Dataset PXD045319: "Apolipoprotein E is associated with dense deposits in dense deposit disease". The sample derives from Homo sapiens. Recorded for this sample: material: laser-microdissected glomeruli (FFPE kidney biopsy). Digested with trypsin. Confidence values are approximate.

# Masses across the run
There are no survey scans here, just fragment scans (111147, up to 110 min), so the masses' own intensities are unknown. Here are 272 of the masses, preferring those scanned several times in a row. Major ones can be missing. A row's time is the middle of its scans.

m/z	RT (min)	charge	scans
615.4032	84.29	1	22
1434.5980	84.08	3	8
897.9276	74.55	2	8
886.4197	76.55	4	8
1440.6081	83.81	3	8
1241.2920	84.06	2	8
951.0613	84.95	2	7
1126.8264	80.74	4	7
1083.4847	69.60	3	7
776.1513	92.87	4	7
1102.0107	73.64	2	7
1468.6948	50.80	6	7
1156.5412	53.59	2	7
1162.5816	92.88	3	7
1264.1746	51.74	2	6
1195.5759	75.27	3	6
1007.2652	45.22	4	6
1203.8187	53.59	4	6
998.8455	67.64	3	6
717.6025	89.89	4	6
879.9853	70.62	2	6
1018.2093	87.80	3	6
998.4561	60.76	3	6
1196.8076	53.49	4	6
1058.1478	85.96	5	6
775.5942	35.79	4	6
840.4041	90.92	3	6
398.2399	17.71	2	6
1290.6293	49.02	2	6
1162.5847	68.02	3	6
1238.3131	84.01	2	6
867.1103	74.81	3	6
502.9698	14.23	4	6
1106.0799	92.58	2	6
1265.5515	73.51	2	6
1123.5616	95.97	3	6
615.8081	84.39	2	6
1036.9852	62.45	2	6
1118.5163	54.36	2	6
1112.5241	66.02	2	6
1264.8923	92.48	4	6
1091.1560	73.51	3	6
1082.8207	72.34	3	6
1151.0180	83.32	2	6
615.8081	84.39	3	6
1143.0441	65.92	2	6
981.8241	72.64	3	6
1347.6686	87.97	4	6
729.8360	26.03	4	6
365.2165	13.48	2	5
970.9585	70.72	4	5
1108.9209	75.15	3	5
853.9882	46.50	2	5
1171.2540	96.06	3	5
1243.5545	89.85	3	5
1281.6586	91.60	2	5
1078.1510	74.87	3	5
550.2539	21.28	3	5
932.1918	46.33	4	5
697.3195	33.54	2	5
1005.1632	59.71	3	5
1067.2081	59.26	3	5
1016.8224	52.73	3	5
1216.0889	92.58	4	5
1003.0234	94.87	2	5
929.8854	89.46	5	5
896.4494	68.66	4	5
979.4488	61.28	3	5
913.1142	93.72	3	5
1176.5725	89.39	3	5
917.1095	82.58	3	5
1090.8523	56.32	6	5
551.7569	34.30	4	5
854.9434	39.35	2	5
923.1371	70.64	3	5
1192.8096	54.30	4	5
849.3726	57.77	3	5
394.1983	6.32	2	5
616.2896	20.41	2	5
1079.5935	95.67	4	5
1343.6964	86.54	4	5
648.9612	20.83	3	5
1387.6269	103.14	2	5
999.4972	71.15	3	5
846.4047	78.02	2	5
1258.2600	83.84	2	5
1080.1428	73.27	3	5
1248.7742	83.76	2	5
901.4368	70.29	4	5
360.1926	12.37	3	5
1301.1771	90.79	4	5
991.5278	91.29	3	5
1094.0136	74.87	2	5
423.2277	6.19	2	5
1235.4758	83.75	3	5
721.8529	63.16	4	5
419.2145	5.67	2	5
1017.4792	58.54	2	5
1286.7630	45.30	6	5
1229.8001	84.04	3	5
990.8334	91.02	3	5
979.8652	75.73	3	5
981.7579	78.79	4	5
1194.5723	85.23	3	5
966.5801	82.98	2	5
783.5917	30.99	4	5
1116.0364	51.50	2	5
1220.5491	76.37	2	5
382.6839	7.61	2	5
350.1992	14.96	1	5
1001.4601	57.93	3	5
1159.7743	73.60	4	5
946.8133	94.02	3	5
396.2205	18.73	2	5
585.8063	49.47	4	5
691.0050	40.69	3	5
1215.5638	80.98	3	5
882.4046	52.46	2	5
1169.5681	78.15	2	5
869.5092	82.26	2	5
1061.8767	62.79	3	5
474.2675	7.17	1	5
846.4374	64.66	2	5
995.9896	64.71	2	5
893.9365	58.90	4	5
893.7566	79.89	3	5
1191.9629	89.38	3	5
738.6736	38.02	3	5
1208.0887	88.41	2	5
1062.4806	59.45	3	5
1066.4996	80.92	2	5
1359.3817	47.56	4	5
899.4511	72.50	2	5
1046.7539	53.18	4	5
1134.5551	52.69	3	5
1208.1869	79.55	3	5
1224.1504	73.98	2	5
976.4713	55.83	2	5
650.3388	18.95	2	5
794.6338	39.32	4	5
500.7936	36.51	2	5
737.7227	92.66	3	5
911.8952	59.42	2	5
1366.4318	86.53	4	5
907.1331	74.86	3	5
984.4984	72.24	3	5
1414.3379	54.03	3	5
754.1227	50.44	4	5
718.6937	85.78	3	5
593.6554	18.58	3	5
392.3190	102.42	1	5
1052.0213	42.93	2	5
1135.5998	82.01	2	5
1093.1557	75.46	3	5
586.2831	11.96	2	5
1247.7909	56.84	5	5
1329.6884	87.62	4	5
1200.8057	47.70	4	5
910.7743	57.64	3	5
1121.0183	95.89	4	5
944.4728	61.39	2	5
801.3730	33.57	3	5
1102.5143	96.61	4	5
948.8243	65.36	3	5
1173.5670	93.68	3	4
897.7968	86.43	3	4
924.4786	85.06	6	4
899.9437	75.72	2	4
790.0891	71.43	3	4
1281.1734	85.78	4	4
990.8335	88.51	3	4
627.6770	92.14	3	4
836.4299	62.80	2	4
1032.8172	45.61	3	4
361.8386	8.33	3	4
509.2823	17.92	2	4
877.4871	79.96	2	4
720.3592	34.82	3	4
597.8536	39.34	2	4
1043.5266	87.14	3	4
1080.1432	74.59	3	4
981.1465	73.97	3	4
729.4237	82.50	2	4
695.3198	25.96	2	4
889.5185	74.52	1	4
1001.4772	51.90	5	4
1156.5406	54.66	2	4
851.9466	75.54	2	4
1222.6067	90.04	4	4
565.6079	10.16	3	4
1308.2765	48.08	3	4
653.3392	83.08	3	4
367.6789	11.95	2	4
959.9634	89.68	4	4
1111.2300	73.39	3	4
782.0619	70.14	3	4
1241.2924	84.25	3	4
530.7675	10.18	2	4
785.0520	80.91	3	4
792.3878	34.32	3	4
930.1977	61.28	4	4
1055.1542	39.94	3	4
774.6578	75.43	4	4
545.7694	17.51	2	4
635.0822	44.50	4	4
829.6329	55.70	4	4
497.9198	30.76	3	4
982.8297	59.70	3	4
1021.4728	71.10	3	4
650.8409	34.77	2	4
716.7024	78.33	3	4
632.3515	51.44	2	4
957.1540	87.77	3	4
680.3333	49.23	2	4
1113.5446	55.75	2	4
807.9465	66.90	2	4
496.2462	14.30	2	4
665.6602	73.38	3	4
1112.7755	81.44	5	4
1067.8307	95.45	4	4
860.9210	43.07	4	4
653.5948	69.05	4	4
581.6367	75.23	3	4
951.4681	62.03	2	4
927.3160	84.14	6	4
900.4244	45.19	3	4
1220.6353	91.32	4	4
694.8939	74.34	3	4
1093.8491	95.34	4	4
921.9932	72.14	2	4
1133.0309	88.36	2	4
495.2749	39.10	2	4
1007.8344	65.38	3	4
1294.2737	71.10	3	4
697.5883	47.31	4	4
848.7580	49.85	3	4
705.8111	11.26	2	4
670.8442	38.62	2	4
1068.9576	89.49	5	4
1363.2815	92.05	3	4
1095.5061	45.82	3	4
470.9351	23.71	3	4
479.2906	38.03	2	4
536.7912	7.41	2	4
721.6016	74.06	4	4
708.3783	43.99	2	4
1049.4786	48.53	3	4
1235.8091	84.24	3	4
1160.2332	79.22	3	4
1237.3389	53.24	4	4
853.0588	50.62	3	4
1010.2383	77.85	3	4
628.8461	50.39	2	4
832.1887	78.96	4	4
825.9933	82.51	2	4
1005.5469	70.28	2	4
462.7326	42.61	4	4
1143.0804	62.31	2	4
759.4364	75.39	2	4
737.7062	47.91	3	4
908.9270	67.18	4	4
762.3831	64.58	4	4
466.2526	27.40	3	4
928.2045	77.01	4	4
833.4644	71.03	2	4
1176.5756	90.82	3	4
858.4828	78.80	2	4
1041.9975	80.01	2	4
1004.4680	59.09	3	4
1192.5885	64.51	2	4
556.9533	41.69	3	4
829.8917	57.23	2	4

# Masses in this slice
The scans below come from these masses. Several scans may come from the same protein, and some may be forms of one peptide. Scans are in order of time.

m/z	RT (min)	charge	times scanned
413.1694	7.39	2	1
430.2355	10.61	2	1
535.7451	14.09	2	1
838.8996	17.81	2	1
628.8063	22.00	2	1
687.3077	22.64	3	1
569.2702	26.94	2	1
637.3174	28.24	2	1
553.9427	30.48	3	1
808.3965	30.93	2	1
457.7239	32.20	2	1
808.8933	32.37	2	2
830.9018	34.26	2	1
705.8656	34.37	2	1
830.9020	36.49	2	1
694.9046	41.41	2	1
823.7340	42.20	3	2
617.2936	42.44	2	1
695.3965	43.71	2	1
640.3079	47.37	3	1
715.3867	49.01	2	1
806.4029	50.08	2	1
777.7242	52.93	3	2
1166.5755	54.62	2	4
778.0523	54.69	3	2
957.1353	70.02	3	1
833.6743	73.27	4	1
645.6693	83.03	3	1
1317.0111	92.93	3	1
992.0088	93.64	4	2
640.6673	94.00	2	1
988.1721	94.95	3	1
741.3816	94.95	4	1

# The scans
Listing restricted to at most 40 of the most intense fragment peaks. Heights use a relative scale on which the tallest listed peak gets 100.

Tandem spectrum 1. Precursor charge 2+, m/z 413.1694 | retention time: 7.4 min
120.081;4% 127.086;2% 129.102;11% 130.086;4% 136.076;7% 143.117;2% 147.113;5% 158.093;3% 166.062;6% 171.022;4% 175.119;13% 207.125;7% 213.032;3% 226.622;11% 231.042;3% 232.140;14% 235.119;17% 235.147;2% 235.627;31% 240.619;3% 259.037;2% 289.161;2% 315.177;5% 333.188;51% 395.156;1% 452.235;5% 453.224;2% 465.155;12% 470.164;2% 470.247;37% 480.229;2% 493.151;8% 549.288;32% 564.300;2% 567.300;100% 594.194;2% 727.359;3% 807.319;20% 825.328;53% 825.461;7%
Potential peptides:
- C[Pyro-carbamidomethyl]DPHTGR [moderate, 75%]
Interpreted peaks:
  175.119 y1 +R
  232.140 y2 +G
  333.188 y3 +T
  470.247 y4 +H
  235.627 y4^2+
  567.300 y5 +P
  259.037 b2 +C[Pyro-carbamidomethyl]D
  493.151 b4 +PH
  594.194 b5 +T
  158.093 y1-NH3
  315.177 y3-H2O
  452.235 y4-H2O
  453.224 y4-NH3
  226.622 y4-H2O^2+
  549.288 y5-H2O
  231.042 a2
  465.155 a4
  825.328 p
  207.125 PH-CO internal
  235.119 PH internal

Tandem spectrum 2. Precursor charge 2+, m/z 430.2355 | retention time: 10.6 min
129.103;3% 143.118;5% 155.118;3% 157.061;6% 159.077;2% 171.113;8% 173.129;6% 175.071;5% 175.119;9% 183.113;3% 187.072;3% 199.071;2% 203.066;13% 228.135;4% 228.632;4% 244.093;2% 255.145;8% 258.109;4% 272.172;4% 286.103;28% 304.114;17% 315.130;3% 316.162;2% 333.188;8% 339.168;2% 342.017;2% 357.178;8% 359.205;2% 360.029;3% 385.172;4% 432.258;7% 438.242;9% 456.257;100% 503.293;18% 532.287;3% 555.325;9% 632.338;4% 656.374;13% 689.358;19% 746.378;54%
Potential peptides:
- LGGQ[Deamidated]AVGTR [very high, 99%]
Interpreted peaks:
  175.119 y1 +R
  333.188 y3 +GT
  432.258 y4 +V
  503.293 y5 +A
  632.338 y6 +Q[Deamidated]
  689.358 y7 +G
  746.378 y8 +G
  171.113 b2 +LG
  228.135 b3 +G
  357.178 b4 +Q[Deamidated]
  316.162 y3-NH3
  339.168 b4-H2O
  143.118 a2
  244.093 GGQ[Deamidated] internal
  258.109 GQ[Deamidated]A internal
  315.130 GGQ[Deamidated]A internal

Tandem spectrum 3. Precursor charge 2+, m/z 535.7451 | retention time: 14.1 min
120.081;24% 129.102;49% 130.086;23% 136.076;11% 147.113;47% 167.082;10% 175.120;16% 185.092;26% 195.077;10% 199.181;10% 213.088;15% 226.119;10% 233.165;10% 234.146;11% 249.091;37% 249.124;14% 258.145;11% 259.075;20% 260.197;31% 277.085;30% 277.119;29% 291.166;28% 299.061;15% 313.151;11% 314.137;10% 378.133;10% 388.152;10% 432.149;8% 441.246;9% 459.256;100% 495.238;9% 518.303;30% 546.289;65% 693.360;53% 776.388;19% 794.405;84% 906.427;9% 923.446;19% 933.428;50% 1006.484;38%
Potential peptides:
- M[Oxidation]Q[Deamidated]TFSPAGSK [very high, 99%]
Interpreted peaks:
  147.113 y1 +K
  234.146 y2 +S
  291.166 y3 +G
  459.256 y5 +PA
  546.289 y6 +S
  693.360 y7 +F
  794.405 y8 +T
  923.446 y9 +Q[Deamidated]
  277.085 b2 +M[Oxidation]Q[Deamidated]
  378.133 b3 +T
  129.102 y1-H2O
  130.086 y1-NH3
  441.246 y5-H2O
  776.388 y8-H2O
  906.427 y9-NH3
  213.088 b2-CH4SO
  259.075 b2-H2O
  314.137 b3-CH4SO
  249.091 a2
  167.082 SP-H2O internal
  185.092 SP internal
  226.119 PAG internal
  249.124 TF internal
  313.151 SPAG internal
  120.081 F immonium

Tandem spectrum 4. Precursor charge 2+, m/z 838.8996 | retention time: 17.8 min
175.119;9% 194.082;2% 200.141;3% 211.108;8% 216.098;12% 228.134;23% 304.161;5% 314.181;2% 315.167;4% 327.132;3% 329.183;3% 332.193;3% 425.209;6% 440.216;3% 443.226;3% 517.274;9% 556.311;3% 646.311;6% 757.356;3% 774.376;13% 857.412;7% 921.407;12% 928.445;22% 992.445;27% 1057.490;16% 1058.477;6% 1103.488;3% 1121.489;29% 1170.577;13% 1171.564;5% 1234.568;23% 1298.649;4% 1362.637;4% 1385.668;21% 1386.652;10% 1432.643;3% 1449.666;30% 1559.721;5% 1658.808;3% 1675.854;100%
Potential peptides:
- VQSQLQ[Deamidated]AM[Oxidation]QENVER [very high, 99%]
Interpreted peaks:
  175.119 y1 +R
  304.161 y2 +E
  517.274 y4 +NV
  646.311 y5 +E
  774.376 y6 +Q
  921.407 y7 +M[Oxidation]
  992.445 y8 +A
  1121.489 y9 +Q[Deamidated]
  1234.568 y10 +L
  1362.637 y11 +Q
  1449.666 y12 +S
  228.134 b2 +VQ
  315.167 b3 +S
  443.226 b4 +Q
  556.311 b5 +L
  757.356 y6-NH3
  857.412 y7-CH4SO
  928.445 y8-CH4SO
  1057.490 y9-CH4SO
  1103.488 y9-H2O
  1170.577 y10-CH4SO
  1385.668 y12-CH4SO
  1432.643 y12-NH3
  1559.721 y13-H2O
  211.108 b2-NH3
  425.209 b4-H2O
  200.141 a2
  216.098 QS internal
  329.183 SQL internal

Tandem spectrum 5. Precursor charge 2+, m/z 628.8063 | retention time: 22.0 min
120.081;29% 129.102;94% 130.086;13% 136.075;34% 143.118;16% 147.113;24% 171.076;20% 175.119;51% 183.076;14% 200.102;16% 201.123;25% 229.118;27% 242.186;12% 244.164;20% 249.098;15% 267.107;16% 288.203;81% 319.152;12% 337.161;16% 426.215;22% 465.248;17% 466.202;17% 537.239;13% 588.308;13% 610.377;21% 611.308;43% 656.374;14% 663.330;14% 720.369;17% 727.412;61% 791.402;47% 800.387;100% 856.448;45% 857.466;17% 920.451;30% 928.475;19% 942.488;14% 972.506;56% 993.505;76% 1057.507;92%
Potential peptides:
- AQHEAGLM[Oxidation]DLR [very high, 99%]
Interpreted peaks:
  175.119 y1 +R
  288.203 y2 +L
  720.369 y6
  791.402 y7 +A
  920.451 y8 +E
  1057.507 y9 +H
  200.102 b2 +AQ
  337.161 b3 +H
  466.202 b4 +E
  537.239 b5 +A
  656.374 y6-CH4SO
  727.412 y7-CH4SO
  856.448 y8-CH4SO
  993.505 y9-CH4SO
  183.076 b2-NH3
  319.152 b3-H2O

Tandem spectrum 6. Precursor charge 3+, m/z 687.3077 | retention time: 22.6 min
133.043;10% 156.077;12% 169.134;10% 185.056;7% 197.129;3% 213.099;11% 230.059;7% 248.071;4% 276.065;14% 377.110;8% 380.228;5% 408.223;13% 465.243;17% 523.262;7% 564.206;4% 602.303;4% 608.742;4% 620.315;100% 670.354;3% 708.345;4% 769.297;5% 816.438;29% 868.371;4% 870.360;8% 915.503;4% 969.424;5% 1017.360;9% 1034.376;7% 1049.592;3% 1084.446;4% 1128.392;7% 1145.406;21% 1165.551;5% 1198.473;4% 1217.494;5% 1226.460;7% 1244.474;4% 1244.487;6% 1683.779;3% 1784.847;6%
Potential peptides:
- C[Carbamidomethyl]DTC[Carbamidomethyl]SQQHQVPVPGGPVGH [very high, 99%]
Interpreted peaks:
  156.077 y1 +H
  213.099 y2 +G
  523.262 y6
  620.315 y7 +P
  816.438 y9 +PV
  915.503 y10 +V
  1784.847 y17
  276.065 b2 +C[Carbamidomethyl]D
  377.110 b3 +T
  1017.360 b8
  1145.406 b9 +Q
  1244.474 b10 +V
  1128.392 b9-NH3
  564.206 b9-H2O^2+
  1226.460 b10-H2O
  133.043 a1
  248.071 a2
  169.134 VP-CO internal
  197.129 VP internal
  408.223 PVPGG internal
  465.243 PGGPVG internal

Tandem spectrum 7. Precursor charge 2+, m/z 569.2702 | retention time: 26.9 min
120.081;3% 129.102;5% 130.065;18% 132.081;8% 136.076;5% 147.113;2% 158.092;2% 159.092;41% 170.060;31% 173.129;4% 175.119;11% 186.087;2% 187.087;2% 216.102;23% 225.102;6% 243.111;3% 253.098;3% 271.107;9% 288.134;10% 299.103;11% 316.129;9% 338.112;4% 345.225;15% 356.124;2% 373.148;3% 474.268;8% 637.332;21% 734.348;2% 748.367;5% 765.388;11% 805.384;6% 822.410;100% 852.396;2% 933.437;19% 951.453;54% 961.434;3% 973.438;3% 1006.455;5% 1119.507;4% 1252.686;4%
Potential peptides:
- WQ[Deamidated]GQYEGLR [very high, 99%]
Interpreted peaks:
  175.119 y1 +R
  345.225 y3 +GL
  474.268 y4 +E
  637.332 y5 +Y
  765.388 y6 +Q
  822.410 y7 +G
  951.453 y8 +Q[Deamidated]
  316.129 b2 +WQ[Deamidated]
  373.148 b3 +G
  158.092 y1-NH3
  748.367 y6-NH3
  805.384 y7-NH3
  933.437 y8-H2O
  299.103 b2-NH3
  356.124 b3-NH3
  288.134 a2
  186.087 GQ internal
  136.076 Y immonium
  159.092 W immonium

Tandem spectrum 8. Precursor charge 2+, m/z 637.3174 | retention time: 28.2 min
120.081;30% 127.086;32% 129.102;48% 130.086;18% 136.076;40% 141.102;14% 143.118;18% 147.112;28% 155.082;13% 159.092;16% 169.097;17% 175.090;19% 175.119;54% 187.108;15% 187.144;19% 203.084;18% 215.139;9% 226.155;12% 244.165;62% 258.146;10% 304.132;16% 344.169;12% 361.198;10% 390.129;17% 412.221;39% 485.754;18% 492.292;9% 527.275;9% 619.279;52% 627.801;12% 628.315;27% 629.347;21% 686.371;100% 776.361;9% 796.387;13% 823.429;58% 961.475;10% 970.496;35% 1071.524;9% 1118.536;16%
Potential peptides:
- AMTFHGHGFLR [very high, 99%]
Interpreted peaks:
  175.119 y1 +R
  492.292 y4 +GFL
  629.347 y5 +H
  686.371 y6 +G
  823.429 y7 +H
  412.221 y7^2+
  970.496 y8 +F
  485.754 y8^2+
  203.084 b2 +AM
  304.132 b3 +T
  527.275 y9-H2O^2+
  175.090 a2
  628.315 p-H2O^2+
  120.081 F immonium

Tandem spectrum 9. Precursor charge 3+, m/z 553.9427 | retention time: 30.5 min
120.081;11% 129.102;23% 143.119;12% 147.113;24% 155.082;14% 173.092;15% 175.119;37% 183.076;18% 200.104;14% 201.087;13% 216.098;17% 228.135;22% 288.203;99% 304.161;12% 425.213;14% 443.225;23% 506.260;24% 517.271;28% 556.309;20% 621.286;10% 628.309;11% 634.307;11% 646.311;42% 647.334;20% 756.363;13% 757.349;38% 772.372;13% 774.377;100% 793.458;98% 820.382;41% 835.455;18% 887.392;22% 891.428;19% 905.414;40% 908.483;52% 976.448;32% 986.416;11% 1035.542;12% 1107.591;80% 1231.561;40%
Against scan 4, this peptide measures about 16.98 Da lighter. The peaks in common include that scan's b2, b4, b5, y1, y2, y4, y5 and y6.
Potential peptides:
- VQSQLQAMQENVER [very high, 99%]
Interpreted peaks:
  175.119 y1 +R
  304.161 y2 +E
  517.271 y4 +NV
  646.311 y5 +E
  774.377 y6 +Q
  905.414 y7 +M
  976.448 y8 +A
  228.135 b2 +VQ
  443.225 b4 +SQ
  556.309 b5 +L
  628.309 y5-H2O
  756.363 y6-H2O
  757.349 y6-NH3
  772.372 y13-NH3^2+
  425.213 b4-H2O
  200.104 QA internal
  216.098 QS internal

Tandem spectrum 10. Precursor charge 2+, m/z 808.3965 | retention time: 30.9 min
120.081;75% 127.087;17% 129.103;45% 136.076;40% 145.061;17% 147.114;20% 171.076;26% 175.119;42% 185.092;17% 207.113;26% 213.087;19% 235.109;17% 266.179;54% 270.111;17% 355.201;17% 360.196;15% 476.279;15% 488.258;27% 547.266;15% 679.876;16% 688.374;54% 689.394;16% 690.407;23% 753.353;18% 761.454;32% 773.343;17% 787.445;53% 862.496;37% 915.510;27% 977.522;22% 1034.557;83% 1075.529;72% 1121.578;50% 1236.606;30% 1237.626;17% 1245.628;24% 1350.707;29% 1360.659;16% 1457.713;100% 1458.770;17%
Potential peptides:
- ASPDGLC[Carbamidomethyl]QVSLQQGR [very high, 99%]
Interpreted peaks:
  175.119 y1 +R
  360.196 y3 +QG
  488.258 y4 +Q
  688.374 y6 +SL
  787.445 y7 +V
  915.510 y8 +Q
  1075.529 y9 +C[Carbamidomethyl]
  1245.628 y11 +GL
  1360.659 y12 +D
  1457.713 y13 +P
  270.111 PDG internal

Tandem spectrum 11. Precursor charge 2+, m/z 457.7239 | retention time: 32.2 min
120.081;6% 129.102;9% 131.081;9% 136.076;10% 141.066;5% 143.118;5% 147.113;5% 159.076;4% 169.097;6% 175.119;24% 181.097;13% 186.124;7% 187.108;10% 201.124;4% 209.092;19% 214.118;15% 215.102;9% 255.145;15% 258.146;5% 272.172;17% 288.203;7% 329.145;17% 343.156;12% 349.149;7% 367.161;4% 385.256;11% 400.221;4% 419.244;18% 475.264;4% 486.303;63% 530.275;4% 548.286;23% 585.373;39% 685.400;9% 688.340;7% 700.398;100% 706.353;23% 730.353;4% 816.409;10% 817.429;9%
Potential peptides:
- [Gln->pyro-Glu]-QPGTEMLR [very high, 99%]
Interpreted peaks:
  175.119 y1 +R
  288.203 y2 +L
  419.244 y3 +M
  548.286 y4 +E
  706.353 y6 +GT
  209.092 b2 +[Gln->pyro-Glu]-QP
  367.161 b4 +GT
  530.275 y4-H2O
  688.340 y6-H2O
  349.149 b4-H2O
  181.097 a2
Apparently also in the isolation window: GGVDVTLPR/2 at m/z 457.26, with b3 214.118, y2 272.172, b4 329.145, y3 385.256, y4 486.303, y5 585.373, y6 700.398

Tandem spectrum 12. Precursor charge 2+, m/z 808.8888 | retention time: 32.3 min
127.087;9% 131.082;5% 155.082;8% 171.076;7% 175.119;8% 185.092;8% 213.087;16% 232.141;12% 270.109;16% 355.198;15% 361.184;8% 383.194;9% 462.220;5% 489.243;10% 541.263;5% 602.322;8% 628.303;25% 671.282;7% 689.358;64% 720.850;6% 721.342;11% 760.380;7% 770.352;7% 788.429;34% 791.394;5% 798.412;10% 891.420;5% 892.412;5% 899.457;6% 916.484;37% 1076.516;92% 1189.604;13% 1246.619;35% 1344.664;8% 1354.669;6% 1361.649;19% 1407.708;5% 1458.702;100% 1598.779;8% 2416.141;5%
Compared with scan 10, this peptide measures about 0.98 Da heavier. Recurring here: scan 10's y1. Shifted by that mass: scan 10's y3 to 361.184, y4 to 489.243, y6 to 689.358, y7 to 788.429, y8 to 916.484.
Potential peptides:
- ASPDGLC[Carbamidomethyl]QVSLQQ[Deamidated]GR [high, 95%]
Interpreted peaks:
  175.119 y1 +R
  232.141 y2 +G
  361.184 y3 +Q[Deamidated]
  489.243 y4 +Q
  602.322 y5 +L
  689.358 y6 +S
  788.429 y7 +V
  916.484 y8 +Q
  1076.516 y9 +C[Carbamidomethyl]
  1189.604 y10 +L
  1246.619 y11 +G
  1361.649 y12 +D
  1458.702 y13 +P
  541.263 b6
  899.457 y8-NH3
  720.850 y13-H2O^2+
  721.342 y13-NH3^2+
  131.082 a2
  185.092 SP internal
  213.087 PD internal
  270.109 PDG internal
  383.194 PDGL internal
  671.282 PDGLC[Carbamidomethyl]Q internal

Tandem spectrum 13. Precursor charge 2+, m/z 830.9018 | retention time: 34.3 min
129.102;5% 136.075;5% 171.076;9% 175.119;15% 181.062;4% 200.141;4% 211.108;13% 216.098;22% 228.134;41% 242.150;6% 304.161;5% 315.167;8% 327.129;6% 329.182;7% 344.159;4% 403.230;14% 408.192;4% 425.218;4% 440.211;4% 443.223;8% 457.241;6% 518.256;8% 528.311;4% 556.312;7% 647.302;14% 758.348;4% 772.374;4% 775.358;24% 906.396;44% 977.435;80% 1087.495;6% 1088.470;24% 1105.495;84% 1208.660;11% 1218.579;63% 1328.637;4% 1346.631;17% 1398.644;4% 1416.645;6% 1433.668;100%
Relative to scan 9, this peptide measures about 0.98 Da heavier. Shared peaks include scan 9's b2, b4, b5, y1 and y2. Shifted by that mass: that scan's y4 to 518.256, y5 to 647.302, y6 to 775.358, y7 to 906.396, y8 to 977.435.
Potential peptides:
- VQSQLQAMQEN[Deamidated]VER [very high, 99%]
Interpreted peaks:
  175.119 y1 +R
  304.161 y2 +E
  403.230 y3 +V
  518.256 y4 +N[Deamidated]
  647.302 y5 +E
  775.358 y6 +Q
  906.396 y7 +M
  977.435 y8 +A
  1105.495 y9 +Q
  1218.579 y10 +L
  1346.631 y11 +Q
  1433.668 y12 +S
  228.134 b2 +VQ
  315.167 b3 +S
  443.223 b4 +Q
  556.312 b5 +L
  1088.470 y9-NH3
  1328.637 y11-H2O
  1416.645 y12-NH3
  211.108 b2-NH3
  425.218 b4-H2O
  200.141 a2
  528.311 a5
  216.098 QS internal
  242.150 QL internal
  329.182 SQL internal
  344.159 QSQ internal
  457.241 QSQL internal

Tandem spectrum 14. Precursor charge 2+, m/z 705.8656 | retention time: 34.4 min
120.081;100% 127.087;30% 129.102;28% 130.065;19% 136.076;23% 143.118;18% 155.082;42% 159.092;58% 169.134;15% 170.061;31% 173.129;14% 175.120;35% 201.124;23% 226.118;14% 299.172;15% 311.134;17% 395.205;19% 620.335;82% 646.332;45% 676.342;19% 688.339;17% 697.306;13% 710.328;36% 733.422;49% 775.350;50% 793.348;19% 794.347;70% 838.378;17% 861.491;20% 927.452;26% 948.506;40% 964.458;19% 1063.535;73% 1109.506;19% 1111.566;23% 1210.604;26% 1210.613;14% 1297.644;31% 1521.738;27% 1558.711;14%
Potential peptides:
- ISFDSQISTTK[Formyl]R [high, 90%]
Interpreted peaks:
  175.120 y1 +R
  620.335 y5
  733.422 y6 +I
  861.491 y7 +Q
  948.506 y8 +S
  1063.535 y9 +D
  1210.604 y10 +F
  1297.644 y11 +S
  201.124 b2 +IS
  173.129 a2
  120.081 F immonium

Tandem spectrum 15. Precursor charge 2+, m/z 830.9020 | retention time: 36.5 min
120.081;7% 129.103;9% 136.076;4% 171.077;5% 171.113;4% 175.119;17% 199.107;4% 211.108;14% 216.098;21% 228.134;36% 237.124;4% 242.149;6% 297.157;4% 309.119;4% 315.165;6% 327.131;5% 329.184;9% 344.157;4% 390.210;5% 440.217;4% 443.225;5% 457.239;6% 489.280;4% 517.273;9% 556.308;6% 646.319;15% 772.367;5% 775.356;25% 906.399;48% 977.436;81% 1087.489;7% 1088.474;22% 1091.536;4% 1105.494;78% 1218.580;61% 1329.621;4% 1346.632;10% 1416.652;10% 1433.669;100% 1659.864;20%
Same precursor as scan 13, but 2 min later. A modification may sit on another residue here, which would move the fragments between the two sites. The peaks in common include scan 13's y1, y6, y7, y8, y9, y10, y11 and y12.
Potential peptides:
- VQSQLQAMQ[Deamidated]ENVER [very high, 99%]
Interpreted peaks:
  175.119 y1 +R
  517.273 y4 +NVE
  646.319 y5 +E
  775.356 y6 +Q[Deamidated]
  906.399 y7 +M
  977.436 y8 +A
  1105.494 y9 +Q
  1218.580 y10 +L
  1346.632 y11 +Q
  1433.669 y12 +S
  228.134 b2 +VQ
  315.165 b3 +S
  443.225 b4 +Q
  556.308 b5 +L
  1087.489 y9-H2O
  1088.474 y9-NH3
  1329.621 y11-NH3
  1416.652 y12-NH3
  772.367 y13-H2O^2+
  211.108 b2-NH3
  297.157 b3-H2O
  216.098 QS internal
  242.149 QL internal
  329.184 SQL internal
  344.157 QSQ internal
  457.239 QSQL internal

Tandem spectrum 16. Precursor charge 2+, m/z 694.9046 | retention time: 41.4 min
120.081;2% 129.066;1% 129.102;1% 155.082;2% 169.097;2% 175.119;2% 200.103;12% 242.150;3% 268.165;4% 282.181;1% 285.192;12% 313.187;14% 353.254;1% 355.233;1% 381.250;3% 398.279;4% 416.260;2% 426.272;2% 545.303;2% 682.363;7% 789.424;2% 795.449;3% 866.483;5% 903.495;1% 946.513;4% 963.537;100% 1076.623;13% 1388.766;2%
Potential peptides:
- AGALLPAIHEQLR [very high, 99%]
Interpreted peaks:
  175.119 y1 +R
  416.260 y3 +QL
  545.303 y4 +E
  682.363 y5 +H
  795.449 y6 +I
  866.483 y7 +A
  963.537 y8 +P
  1076.623 y9 +L
  129.066 b2 +AG
  200.103 b3 +A
  313.187 b4 +L
  426.272 b5 +L
  946.513 y8-NH3
  285.192 a4
  398.279 a5
  169.097 PA internal
  242.150 QL internal
  282.181 LPA internal
  355.233 GALL internal

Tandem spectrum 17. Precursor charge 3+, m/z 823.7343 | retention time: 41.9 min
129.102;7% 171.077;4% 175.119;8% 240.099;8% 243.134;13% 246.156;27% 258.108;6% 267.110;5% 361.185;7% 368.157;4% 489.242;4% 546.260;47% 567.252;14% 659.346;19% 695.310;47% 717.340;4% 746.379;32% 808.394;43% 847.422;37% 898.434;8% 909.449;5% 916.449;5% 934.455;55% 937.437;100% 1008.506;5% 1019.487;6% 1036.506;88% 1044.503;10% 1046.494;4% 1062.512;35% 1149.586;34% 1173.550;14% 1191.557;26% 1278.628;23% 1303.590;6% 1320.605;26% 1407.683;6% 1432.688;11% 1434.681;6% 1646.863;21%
Potential peptides:
- HETAQQLEVLEQ[Deamidated]QSTSLGQDAR [very high, 99%]
Interpreted peaks:
  175.119 y1 +R
  246.156 y2 +A
  361.185 y3 +D
  489.242 y4 +Q
  546.260 y5 +G
  659.346 y6 +L
  746.379 y7 +S
  847.422 y8 +T
  934.455 y9 +S
  1062.512 y10 +Q
  1191.557 y11 +Q[Deamidated]
  1320.605 y12 +E
  717.340 y13^2+ +L
  267.110 b2 +HE
  368.157 b3 +T
  567.252 b5 +AQ
  695.310 b6 +Q
  808.394 b7 +L
  937.437 b8 +E
  1036.506 b9 +V
  1149.586 b10 +L
  1278.628 b11 +E
  1407.683 b12 +Q[Deamidated]
  916.449 y9-H2O
  1044.503 y10-H2O
  1173.550 y11-H2O
  1303.590 y12-NH3
  1019.487 b9-NH3
  1046.494 b19-NH3^2+
  1008.506 a9
  243.134 LE internal
  258.108 Q[Deamidated]Q internal

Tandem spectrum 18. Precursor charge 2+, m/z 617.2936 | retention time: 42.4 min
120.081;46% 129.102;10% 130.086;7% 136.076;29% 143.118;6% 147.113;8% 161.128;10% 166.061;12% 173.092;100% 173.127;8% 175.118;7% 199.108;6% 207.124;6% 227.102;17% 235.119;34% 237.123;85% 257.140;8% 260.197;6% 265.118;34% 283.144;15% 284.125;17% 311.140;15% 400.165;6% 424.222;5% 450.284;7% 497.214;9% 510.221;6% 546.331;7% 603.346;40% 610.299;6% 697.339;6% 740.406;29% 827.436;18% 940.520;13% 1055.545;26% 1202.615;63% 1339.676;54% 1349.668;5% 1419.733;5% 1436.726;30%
Potential peptides:
- FYLQGPEPEPG [low, 55%]
Interpreted peaks:
  173.092 y2 +PG
  311.140 b2 +FY
  424.222 b3 +L
  284.125 y3-H2O
  510.221 y5-H2O
  283.144 a2
  120.081 F immonium
  136.076 Y immonium

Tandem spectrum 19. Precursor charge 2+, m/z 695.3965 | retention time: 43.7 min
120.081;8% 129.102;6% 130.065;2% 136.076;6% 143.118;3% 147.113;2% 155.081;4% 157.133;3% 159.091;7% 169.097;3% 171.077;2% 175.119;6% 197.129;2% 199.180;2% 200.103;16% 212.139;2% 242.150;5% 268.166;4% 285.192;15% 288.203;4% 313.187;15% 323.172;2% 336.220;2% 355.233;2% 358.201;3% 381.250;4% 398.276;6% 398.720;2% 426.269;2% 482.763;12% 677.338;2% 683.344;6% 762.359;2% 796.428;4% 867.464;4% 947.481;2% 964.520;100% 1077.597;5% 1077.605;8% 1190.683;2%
Relative to scan 16, this peptide measures about 0.98 Da heavier. Recurring here: that scan's b3, b4, b5 and y1. Shifted by that mass: that scan's y5 to 683.344, y6 to 796.428, y7 to 867.464, y8 to 964.520, y9 to 1077.605.
Potential peptides:
- AGALLPAIHEQ[Deamidated]LR [high, 95%]
Interpreted peaks:
  175.119 y1 +R
  288.203 y2 +L
  683.344 y5 +HEQ[Deamidated]
  796.428 y6 +I
  398.720 y6^2+
  867.464 y7 +A
  964.520 y8 +P
  482.763 y8^2+
  1077.605 y9 +L
  1190.683 y10 +L
  200.103 b3 +AGA
  313.187 b4 +L
  426.269 b5 +L
  947.481 y8-NH3
  285.192 a4
  398.276 a5
  169.097 PA internal
  242.150 GAL internal
  355.233 GALL internal

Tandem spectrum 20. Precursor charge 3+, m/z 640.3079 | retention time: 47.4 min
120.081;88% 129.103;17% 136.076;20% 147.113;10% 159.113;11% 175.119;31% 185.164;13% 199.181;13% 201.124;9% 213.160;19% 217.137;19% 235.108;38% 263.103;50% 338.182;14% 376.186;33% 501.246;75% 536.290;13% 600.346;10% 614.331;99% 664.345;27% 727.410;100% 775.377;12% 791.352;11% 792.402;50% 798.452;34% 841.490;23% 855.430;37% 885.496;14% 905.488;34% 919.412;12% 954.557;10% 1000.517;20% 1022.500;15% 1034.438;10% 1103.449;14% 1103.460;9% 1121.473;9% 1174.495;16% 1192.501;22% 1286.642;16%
Potential peptides:
- SGFGFHSAQDSALLYYR [very high, 99%]
Interpreted peaks:
  175.119 y1 +R
  338.182 y2 +Y
  501.246 y3 +Y
  614.331 y4 +L
  727.410 y5 +L
  798.452 y6 +A
  885.496 y7 +S
  1000.517 y8 +D
  1286.642 y11 +SAQ
  791.352 b8
  919.412 b9 +Q
  1034.438 b10 +D
  1121.473 b11 +S
  1192.501 b12 +A
  1103.449 b11-H2O
  1174.495 b12-H2O
  120.081 F immonium
  136.076 Y immonium

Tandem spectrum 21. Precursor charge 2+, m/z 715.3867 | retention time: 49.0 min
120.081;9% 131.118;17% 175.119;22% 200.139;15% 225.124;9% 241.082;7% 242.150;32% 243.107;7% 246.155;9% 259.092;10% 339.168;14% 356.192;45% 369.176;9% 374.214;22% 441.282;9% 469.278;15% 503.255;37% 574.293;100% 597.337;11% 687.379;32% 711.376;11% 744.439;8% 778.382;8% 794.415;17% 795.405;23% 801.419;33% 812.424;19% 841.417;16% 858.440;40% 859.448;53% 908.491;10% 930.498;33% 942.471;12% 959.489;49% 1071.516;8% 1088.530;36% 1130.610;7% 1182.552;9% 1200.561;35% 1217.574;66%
Potential peptides:
- LN[Deamidated]ASIADLQSQLR [moderate, 80%]
Interpreted peaks:
  175.119 y1 +R
  744.439 y6
  859.448 y7 +D
  930.498 y8 +A
  1130.610 y10 +SI
  369.176 b4-H2O

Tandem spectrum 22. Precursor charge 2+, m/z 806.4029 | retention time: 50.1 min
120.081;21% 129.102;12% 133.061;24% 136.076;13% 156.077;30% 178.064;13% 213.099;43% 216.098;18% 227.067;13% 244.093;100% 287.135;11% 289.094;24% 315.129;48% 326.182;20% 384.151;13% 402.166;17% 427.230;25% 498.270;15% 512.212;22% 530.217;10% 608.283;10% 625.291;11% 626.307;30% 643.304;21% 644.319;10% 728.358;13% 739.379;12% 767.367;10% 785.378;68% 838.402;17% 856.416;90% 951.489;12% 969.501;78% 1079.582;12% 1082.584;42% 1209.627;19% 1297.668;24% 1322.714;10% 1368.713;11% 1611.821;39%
Potential peptides:
- DQASQLLAGTEATLGH [very high, 99%]
Interpreted peaks:
  156.077 y1 +H
  213.099 y2 +G
  326.182 y3 +L
  427.230 y4 +T
  498.270 y5 +A
  728.358 y7 +TE
  785.378 y8 +G
  856.416 y9 +A
  969.501 y10 +L
  1082.584 y11 +L
  1297.668 y13 +SQ
  1368.713 y14 +A
  244.093 b2 +DQ
  315.129 b3 +A
  402.166 b4 +S
  530.217 b5 +Q
  643.304 b6 +L
  767.367 y8-H2O
  838.402 y9-H2O
  951.489 y10-H2O
  227.067 b2-NH3
  384.151 b4-H2O
  512.212 b5-H2O
  625.291 b6-H2O
  216.098 a2
  287.135 a3

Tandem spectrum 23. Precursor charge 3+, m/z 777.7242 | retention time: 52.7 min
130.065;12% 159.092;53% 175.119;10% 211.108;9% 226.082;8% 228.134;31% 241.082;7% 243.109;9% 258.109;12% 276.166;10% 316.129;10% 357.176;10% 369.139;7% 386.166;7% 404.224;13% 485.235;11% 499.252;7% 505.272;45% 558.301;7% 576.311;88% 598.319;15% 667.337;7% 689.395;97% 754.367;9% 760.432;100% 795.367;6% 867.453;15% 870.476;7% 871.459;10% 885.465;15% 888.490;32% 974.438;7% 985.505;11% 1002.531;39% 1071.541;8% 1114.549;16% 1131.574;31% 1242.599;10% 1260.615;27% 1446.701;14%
Potential peptides:
- VQEQLSSLWEENQALATQTR [very high, 99%]
Interpreted peaks:
  175.119 y1 +R
  276.166 y2 +T
  404.224 y3 +Q
  505.272 y4 +T
  576.311 y5 +A
  689.395 y6 +L
  760.432 y7 +A
  888.490 y8 +Q
  1002.531 y9 +N
  1131.574 y10 +E
  1260.615 y11 +E
  1446.701 y12 +W
  228.134 b2 +VQ
  357.176 b3 +E
  485.235 b4 +Q
  598.319 b5 +L
  885.465 b8 +SSL
  1071.541 b9 +W
  558.301 y5-H2O
  870.476 y8-H2O
  871.459 y8-NH3
  985.505 y9-NH3
  1114.549 y10-NH3
  1242.599 y11-H2O
  211.108 b2-NH3
  667.337 b6-H2O
  754.367 b7-H2O
  867.453 b8-H2O
  243.109 NQ internal
  258.109 QE internal
  316.129 WE internal
  386.166 QEQ internal
  499.252 QEQL internal
  159.092 W immonium

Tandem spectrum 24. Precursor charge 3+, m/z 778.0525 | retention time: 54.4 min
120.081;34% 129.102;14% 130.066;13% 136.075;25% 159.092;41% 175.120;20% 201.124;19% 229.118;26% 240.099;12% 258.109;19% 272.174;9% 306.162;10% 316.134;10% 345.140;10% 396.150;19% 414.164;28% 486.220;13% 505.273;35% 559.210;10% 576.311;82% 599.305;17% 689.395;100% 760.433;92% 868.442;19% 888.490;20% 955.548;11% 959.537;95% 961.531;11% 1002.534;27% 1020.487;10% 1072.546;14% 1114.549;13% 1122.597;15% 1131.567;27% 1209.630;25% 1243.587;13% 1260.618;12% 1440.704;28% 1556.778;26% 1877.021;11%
Against scan 23, the neutral mass is about 0.98 Da heavier. The peaks in common include that scan's y4, y5, y6, y7, y8, y9, y10 and y11. Shifted by that mass: scan 23's b2 to 229.118, b4 to 486.220, b5 to 599.305.
Potential peptides:
- VQ[Deamidated]EQLSSLWEENQALATQTR [high, 95%]
Interpreted peaks:
  175.120 y1 +R
  505.273 y4 +TQT
  576.311 y5 +A
  689.395 y6 +L
  760.433 y7 +A
  888.490 y8 +Q
  1002.534 y9 +N
  1131.567 y10 +E
  1260.618 y11 +E
  229.118 b2 +VQ[Deamidated]
  486.220 b4 +EQ
  599.305 b5 +L
  1114.549 y10-NH3
  1243.587 y11-NH3
  868.442 b8-H2O
  201.124 a2
  240.099 EQ-H2O internal
  258.109 EQ internal
  159.092 W immonium

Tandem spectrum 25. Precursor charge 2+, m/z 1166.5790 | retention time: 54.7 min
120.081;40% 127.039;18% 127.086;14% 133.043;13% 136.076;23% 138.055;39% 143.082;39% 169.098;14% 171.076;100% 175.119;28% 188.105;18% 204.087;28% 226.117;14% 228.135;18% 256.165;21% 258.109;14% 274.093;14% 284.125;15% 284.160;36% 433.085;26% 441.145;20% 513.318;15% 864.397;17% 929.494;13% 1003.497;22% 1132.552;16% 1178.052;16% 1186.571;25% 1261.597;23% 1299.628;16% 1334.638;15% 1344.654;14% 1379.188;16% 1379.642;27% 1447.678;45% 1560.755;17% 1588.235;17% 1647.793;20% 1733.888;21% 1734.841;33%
Potential peptides:
- VQEQLSSLWEENQALATQ[Deamidated]TR [very low, 30%]
- VQEQLSSLWEEN[Deamidated]QALATQTR [very low, 30%]
- VQEQLSSLWEENQ[Deamidated]ALATQTR [very low, 25%]
The doubt is over which residue is modified.
Interpreted peaks, assuming the first:
  175.119 y1 +R
  1003.497 y9
  1132.552 y10 +E
  1261.597 y11 +E
  1447.678 y12 +W
  1560.755 y13 +L
  1647.793 y14 +S
  1734.841 y15 +S
  228.135 b2 +VQ
  256.165 ALA internal

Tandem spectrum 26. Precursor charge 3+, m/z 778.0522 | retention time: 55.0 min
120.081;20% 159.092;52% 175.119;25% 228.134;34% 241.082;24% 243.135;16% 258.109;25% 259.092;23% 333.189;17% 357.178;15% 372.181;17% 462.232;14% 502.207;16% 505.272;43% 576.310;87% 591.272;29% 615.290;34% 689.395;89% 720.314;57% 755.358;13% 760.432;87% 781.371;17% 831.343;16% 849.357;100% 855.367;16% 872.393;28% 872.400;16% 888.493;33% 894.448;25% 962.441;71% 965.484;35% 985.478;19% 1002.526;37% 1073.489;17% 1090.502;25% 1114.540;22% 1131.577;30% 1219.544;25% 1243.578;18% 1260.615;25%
Same precursor as scan 24. A modification may sit on another residue here, which would move the fragments between the two sites. Shared peaks include that scan's y4, y5, y6, y7, y8, y9, y10 and y11.
Potential peptides:
- VQEQ[Deamidated]LSSLWEENQALATQTR [high, 90%]
Interpreted peaks:
  175.119 y1 +R
  505.272 y4 +TQT
  576.310 y5 +A
  689.395 y6 +L
  760.432 y7 +A
  888.493 y8 +Q
  1002.526 y9 +N
  1131.577 y10 +E
  1260.615 y11 +E
  228.134 b2 +VQ
  357.178 b3 +E
  1114.540 y10-NH3
  755.358 b7-H2O
  241.082 EQ[Deamidated]-H2O internal
  243.135 Q[Deamidated]L internal
  258.109 QE internal
  259.092 EQ[Deamidated] internal
  159.092 W immonium

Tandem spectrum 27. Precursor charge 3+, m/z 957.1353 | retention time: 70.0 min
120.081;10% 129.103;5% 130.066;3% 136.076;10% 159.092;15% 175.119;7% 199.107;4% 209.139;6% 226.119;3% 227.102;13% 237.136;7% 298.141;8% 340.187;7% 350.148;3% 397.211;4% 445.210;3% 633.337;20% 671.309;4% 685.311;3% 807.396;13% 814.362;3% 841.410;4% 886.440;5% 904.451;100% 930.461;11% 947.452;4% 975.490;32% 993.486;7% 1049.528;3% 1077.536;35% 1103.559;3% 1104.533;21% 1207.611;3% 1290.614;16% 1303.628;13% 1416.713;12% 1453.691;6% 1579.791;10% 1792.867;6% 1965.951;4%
Potential peptides:
- HVPEAVPEAFPELYWQ[Deamidated]APPSYLGDR [very high, 99%]
Interpreted peaks:
  175.119 y1 +R
  807.396 y7
  904.451 y8 +P
  975.490 y9 +A
  1104.533 y10 +Q[Deamidated]
  1290.614 y11 +W
  1453.691 y12 +Y
  1792.867 y15 +PEL
  237.136 b2 +HV
  633.337 b6
  930.461 b9 +PEA
  1077.536 b10 +F
  1303.628 b12 +PE
  1416.713 b13 +L
  1579.791 b14 +Y
  1965.951 b17 +WQ[Deamidated]A
  886.440 y8-H2O
  841.410 b8-H2O
  209.139 a2
  199.107 PE-CO internal
  227.102 PE internal
  298.141 PEA internal
  340.187 PEL internal
  350.148 YW internal
  397.211 VPEA internal
  445.210 PEAF internal
  671.309 PEAFPE internal
  120.081 F immonium
  136.076 Y immonium
  159.092 W immonium

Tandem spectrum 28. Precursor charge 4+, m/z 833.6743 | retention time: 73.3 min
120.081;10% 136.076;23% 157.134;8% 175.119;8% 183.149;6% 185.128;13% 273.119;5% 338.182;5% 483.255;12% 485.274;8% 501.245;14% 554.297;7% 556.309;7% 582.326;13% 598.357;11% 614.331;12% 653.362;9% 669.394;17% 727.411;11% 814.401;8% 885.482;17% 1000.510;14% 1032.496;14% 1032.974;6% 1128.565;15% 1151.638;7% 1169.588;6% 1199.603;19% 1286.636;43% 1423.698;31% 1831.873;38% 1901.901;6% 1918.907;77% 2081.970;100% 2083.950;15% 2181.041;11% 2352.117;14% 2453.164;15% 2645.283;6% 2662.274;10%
Compared with scan 20, the neutral mass is about 1412.77 Da heavier. Recurring here: that scan's y1, y2, y3, y4, y5, y7, y8 and y11.
Potential peptides:
- LALSNVAPLTGNVYSGFGFHSAQDSALLYYR [very high, 99%]
Interpreted peaks:
  175.119 y1 +R
  338.182 y2 +Y
  501.245 y3 +Y
  614.331 y4 +L
  727.411 y5 +L
  885.482 y7 +SA
  1000.510 y8 +D
  1128.565 y9 +Q
  1199.603 y10 +A
  1286.636 y11 +S
  1423.698 y12 +H
  814.401 y14^2+ +GF
  1831.873 y16 +GF
  1918.907 y17 +S
  2081.970 y18 +Y
  2181.041 y19 +V
  2352.117 y21 +GN
  2453.164 y22 +T
  185.128 b2 +LA
  598.357 b6
  669.394 b7 +A
  1151.638 b12
  1032.974 y18-NH3^2+
  2645.283 y24-H2O
  157.134 a2
  273.119 TGN internal
  483.255 PLTGN internal
  582.326 PLTGNV internal
  120.081 F immonium
  136.076 Y immonium

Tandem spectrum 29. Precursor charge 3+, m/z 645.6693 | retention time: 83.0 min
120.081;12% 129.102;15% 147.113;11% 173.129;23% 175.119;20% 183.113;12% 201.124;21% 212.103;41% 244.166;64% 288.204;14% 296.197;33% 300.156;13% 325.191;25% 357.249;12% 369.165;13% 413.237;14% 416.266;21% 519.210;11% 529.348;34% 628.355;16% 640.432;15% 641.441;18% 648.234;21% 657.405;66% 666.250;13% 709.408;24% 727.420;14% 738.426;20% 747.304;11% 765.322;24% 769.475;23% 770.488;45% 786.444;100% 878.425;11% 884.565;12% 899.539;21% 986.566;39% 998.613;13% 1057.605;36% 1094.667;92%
Potential peptides:
- EELM[Oxidation]M[Oxidation]VLASLEQLQIR [very high, 99%]
Interpreted peaks:
  175.119 y1 +R
  288.204 y2 +I
  416.266 y3 +Q
  529.348 y4 +L
  657.405 y5 +Q
  786.444 y6 +E
  899.539 y7 +L
  986.566 y8 +S
  1057.605 y9 +A
  519.210 b4
  666.250 b5 +M[Oxidation]
  765.322 b6 +V
  648.234 b5-H2O
  747.304 b6-H2O
  173.129 SL-CO internal
  183.113 SL-H2O internal
  201.124 SL internal

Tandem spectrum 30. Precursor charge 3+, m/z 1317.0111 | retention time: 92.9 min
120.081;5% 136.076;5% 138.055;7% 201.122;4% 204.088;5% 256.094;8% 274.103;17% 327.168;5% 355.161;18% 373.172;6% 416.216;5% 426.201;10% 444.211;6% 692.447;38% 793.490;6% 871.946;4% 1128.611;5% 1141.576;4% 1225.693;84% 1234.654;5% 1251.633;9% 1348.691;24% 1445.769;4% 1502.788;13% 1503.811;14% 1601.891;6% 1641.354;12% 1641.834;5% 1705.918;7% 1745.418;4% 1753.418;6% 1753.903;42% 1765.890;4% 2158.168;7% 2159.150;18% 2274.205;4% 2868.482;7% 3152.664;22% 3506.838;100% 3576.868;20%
Potential peptides:
- GDTVAPGAEGLLNLRPDDFVFYVGGYPSTFTPPPLLR [high, 90%]
Interpreted peaks:
  692.447 y6
  793.490 y7 +T
  1225.693 y11
  1445.769 y13 +GY
  1502.788 y14 +G
  1601.891 y15 +V
  2158.168 y19
  2868.482 y25
  1753.418 y32^2+
  3576.868 y33 +A
  274.103 b3 +GDT
  373.172 b4 +V
  444.211 b5 +A
  256.094 b3-H2O
  355.161 b4-H2O
  426.201 b5-H2O
  1765.890 b34-H2O^2+
  416.216 a5
  201.122 TV internal
  120.081 F immonium
  136.076 Y immonium

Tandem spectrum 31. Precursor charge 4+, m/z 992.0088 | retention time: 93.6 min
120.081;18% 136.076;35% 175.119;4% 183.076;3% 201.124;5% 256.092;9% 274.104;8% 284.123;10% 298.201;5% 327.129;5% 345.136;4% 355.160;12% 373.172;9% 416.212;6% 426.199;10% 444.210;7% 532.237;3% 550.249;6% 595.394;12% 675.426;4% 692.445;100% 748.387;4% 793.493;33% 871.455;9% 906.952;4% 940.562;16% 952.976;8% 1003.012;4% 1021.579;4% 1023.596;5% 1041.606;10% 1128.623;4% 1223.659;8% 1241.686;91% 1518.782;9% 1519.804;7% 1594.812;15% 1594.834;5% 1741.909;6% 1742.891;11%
Potential peptides:
- GDTVAPGAEGLLNLRPDDFVFYVGGYP[Oxidation]STFTPPPLLR [low, 40%]
Interpreted peaks:
  175.119 y1 +R
  595.394 y5
  298.201 y5^2+
  692.445 y6 +P
  793.493 y7 +T
  940.562 y8 +F
  1041.606 y9 +T
  1241.686 y11 +P[Oxidation]S
  1518.782 y14 +GGY
  274.104 b3 +GDT
  373.172 b4 +V
  444.210 b5 +A
  675.426 y6-NH3
  1023.596 y9-H2O
  256.092 b3-H2O
  355.160 b4-H2O
  426.199 b5-H2O
  416.212 a5
  201.124 TV internal
  550.249 P[Oxidation]STFT internal
  120.081 F immonium
  136.076 Y immonium

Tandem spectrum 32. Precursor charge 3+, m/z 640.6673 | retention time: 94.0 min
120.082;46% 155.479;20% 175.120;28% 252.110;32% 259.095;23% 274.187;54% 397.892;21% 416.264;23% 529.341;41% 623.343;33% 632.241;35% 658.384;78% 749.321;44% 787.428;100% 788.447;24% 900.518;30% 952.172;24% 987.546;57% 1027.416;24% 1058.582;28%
Compared with scan 29, this peptide measures about 15.01 Da lighter. Recurring here: scan 29's y1, y3 and y4.
Potential peptides:
- EELMM[Oxidation]VLASLEQ[Deamidated]LQIR [low, 60%]
- EELM[Oxidation]MVLASLEQ[Deamidated]LQIR [very low, 35%]
The doubt is over which residue is modified.
Interpreted peaks, assuming the first:
  175.120 y1 +R
  416.264 y3 +QI
  529.341 y4 +L
  658.384 y5 +Q[Deamidated]
  787.428 y6 +E
  900.518 y7 +L
  987.546 y8 +S
  1058.582 y9 +A
  259.095 b2 +EE
  749.321 b6
  632.241 b5-H2O

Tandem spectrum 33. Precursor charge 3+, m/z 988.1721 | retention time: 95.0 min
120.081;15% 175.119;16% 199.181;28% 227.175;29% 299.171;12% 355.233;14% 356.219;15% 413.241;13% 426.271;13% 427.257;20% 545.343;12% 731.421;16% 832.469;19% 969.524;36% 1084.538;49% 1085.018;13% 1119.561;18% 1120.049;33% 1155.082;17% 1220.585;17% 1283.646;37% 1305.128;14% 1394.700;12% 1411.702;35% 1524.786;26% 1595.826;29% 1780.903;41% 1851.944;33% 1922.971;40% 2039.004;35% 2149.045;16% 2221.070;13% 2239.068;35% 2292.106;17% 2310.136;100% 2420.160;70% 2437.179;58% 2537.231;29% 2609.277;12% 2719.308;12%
Potential peptides:
- ILQ[Deamidated]AVQAAEDAAGQALQQADHTWATVVR [low, 40%]
- ILQAVQ[Deamidated]AAEDAAGQALQQADHTWATVVR [low, 40%]
- ILQAVQAAEDAAGQALQQADHTWATVVR with an M+1 precursor [very low, 10%]
Interpreted peaks, assuming the first:
  175.119 y1 +R
  545.343 y5
  731.421 y6 +W
  832.469 y7 +T
  969.524 y8 +H
  1084.538 y9 +D
  1283.646 y11 +QA
  1411.702 y12 +Q
  1524.786 y13 +L
  1595.826 y14 +A
  1780.903 y16 +GQ
  1851.944 y17 +A
  1922.971 y18 +A
  1119.561 y21^2+ +AED
  1155.082 y22^2+ +A
  2437.179 y23 +Q
  227.175 b2 +IL
  356.219 b3 +Q[Deamidated]
  427.257 b4 +A
  1394.700 b27^2+
  2149.045 y20-H2O
  2221.070 y21-NH3
  2292.106 y22-NH3
  2420.160 y23-NH3
  2719.308 y26-NH3
  199.181 a2
  299.171 AVQ internal
  413.241 LQ[Deamidated]AV internal

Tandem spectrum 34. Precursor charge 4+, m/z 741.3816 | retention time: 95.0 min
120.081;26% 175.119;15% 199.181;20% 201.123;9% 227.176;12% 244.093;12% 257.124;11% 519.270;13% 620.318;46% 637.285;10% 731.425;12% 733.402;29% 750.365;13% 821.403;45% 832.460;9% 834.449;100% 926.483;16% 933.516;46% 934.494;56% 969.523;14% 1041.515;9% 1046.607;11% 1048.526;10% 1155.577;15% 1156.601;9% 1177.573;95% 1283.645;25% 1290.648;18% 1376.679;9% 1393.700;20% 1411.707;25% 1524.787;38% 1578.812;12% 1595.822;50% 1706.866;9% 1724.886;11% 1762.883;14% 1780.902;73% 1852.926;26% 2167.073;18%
Potential peptides:
- ILQAVQ[Deamidated]AAEDAAGQALQQADHTWATVVR [low, 45%]
- ILQ[Deamidated]AVQAAEDAAGQALQQADHTWATVVR [very low, 35%]
The doubt is over which residue is modified.
Interpreted peaks, assuming the first:
  175.119 y1 +R
  731.425 y6
  832.460 y7 +T
  969.523 y8 +H
  1155.577 y10 +AD
  1283.645 y11 +Q
  1411.707 y12 +Q
  1524.787 y13 +L
  1595.822 y14 +A
  1780.902 y16 +GQ
  926.483 y17^2+ +A
  2167.073 y20 +EDA
  227.176 b2 +IL
  1393.700 y12-H2O
  1578.812 y14-NH3
  1706.866 y15-NH3
  1762.883 y16-H2O
  199.181 a2
  257.124 AGQ internal

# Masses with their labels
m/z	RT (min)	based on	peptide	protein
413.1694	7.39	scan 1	C[Pyro-carbamidomethyl]DPHTGR (uncertain)	LAMA5 (or a close relative), if the peptide is right
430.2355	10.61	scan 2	LGGQ[Deamidated]AVGTR	LAMA5
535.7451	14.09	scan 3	M[Oxidation]Q[Deamidated]TFSPAGSK	LAMA5
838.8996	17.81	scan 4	VQSQLQ[Deamidated]AM[Oxidation]QENVER	LAMA5
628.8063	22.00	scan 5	AQHEAGLM[Oxidation]DLR	LAMA5
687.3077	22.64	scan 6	C[Carbamidomethyl]DTC[Carbamidomethyl]SQQHQVPVPGGPVGH	LAMA5
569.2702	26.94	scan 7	WQ[Deamidated]GQYEGLR	LAMA5
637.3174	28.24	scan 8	AMTFHGHGFLR	LAMA5
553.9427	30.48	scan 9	VQSQLQAMQENVER	LAMA5
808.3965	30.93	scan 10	ASPDGLC[Carbamidomethyl]QVSLQQGR	LAMA5
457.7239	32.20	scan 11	[Gln->pyro-Glu]-QPGTEMLR	LAMA5
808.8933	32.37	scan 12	ASPDGLC[Carbamidomethyl]QVSLQQ[Deamidated]GR	LAMA5
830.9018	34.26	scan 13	VQSQLQAMQEN[Deamidated]VER	LAMA5
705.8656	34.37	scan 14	ISFDSQISTTK[Formyl]R	LAMA5
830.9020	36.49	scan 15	VQSQLQAMQ[Deamidated]ENVER	LAMA5
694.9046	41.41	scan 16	AGALLPAIHEQLR	LAMA5
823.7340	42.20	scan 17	HETAQQLEVLEQ[Deamidated]QSTSLGQDAR	LAMA5
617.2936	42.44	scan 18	FYLQGPEPEPG (uncertain)	LAMA5, if the peptide is right
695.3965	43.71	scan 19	AGALLPAIHEQ[Deamidated]LR	LAMA5
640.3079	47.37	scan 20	SGFGFHSAQDSALLYYR	LAMA5
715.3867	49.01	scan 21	LN[Deamidated]ASIADLQSQLR (uncertain)	LAMA5, if the peptide is right
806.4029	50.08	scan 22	DQASQLLAGTEATLGH	LAMA5
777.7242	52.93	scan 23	VQEQLSSLWEENQALATQTR	LAMA5
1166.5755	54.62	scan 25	VQEQLSSLWEENQALATQ[Deamidated]TR (site uncertain)	LAMA5
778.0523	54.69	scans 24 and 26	VQ[Deamidated]EQLSSLWEENQALATQTR	LAMA5
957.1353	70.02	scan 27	HVPEAVPEAFPELYWQ[Deamidated]APPSYLGDR	LAMA5
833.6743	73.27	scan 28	LALSNVAPLTGNVYSGFGFHSAQDSALLYYR	LAMA5
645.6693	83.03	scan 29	EELM[Oxidation]M[Oxidation]VLASLEQLQIR	LAMA5
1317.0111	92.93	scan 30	GDTVAPGAEGLLNLRPDDFVFYVGGYPSTFTPPPLLR	LAMA5
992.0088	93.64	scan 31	GDTVAPGAEGLLNLRPDDFVFYVGGYP[Oxidation]STFTPPPLLR (only a guess)	LAMA5, if the peptide is right
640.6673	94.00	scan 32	EELMM[Oxidation]VLASLEQ[Deamidated]LQIR (site uncertain)	LAMA5
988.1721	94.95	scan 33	ILQ[Deamidated]AVQAAEDAAGQALQQADHTWATVVR (modification uncertain)	LAMA5
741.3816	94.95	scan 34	ILQAVQ[Deamidated]AAEDAAGQALQQADHTWATVVR (only a guess)	LAMA5, if the peptide is right

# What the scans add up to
- Scans 2, 3, 4, 5, 6, 7, 8, 9, 10, 11, 12, 13, 14, 15, 16, 17, 19, 20, 22, 23, 24, 25, 26, 27, 28, 29, 30, 32 and 33: 20 peptides of Laminin subunit alpha-5 (LAMA5, O15230). These scans cover residues 1668-1675, 1680-1704, 1781-1796, 2142-2160, 2181-2193, 2227-2248, 2250-2274, 2352-2371, 2375-2385, 2472-2481, 2528-2555, 2646-2668, 2856-2892, 2954-2965 and 3124-3180 of its 3695 residues. Scans 1, 18, 21, 31 and 34 may belong here too.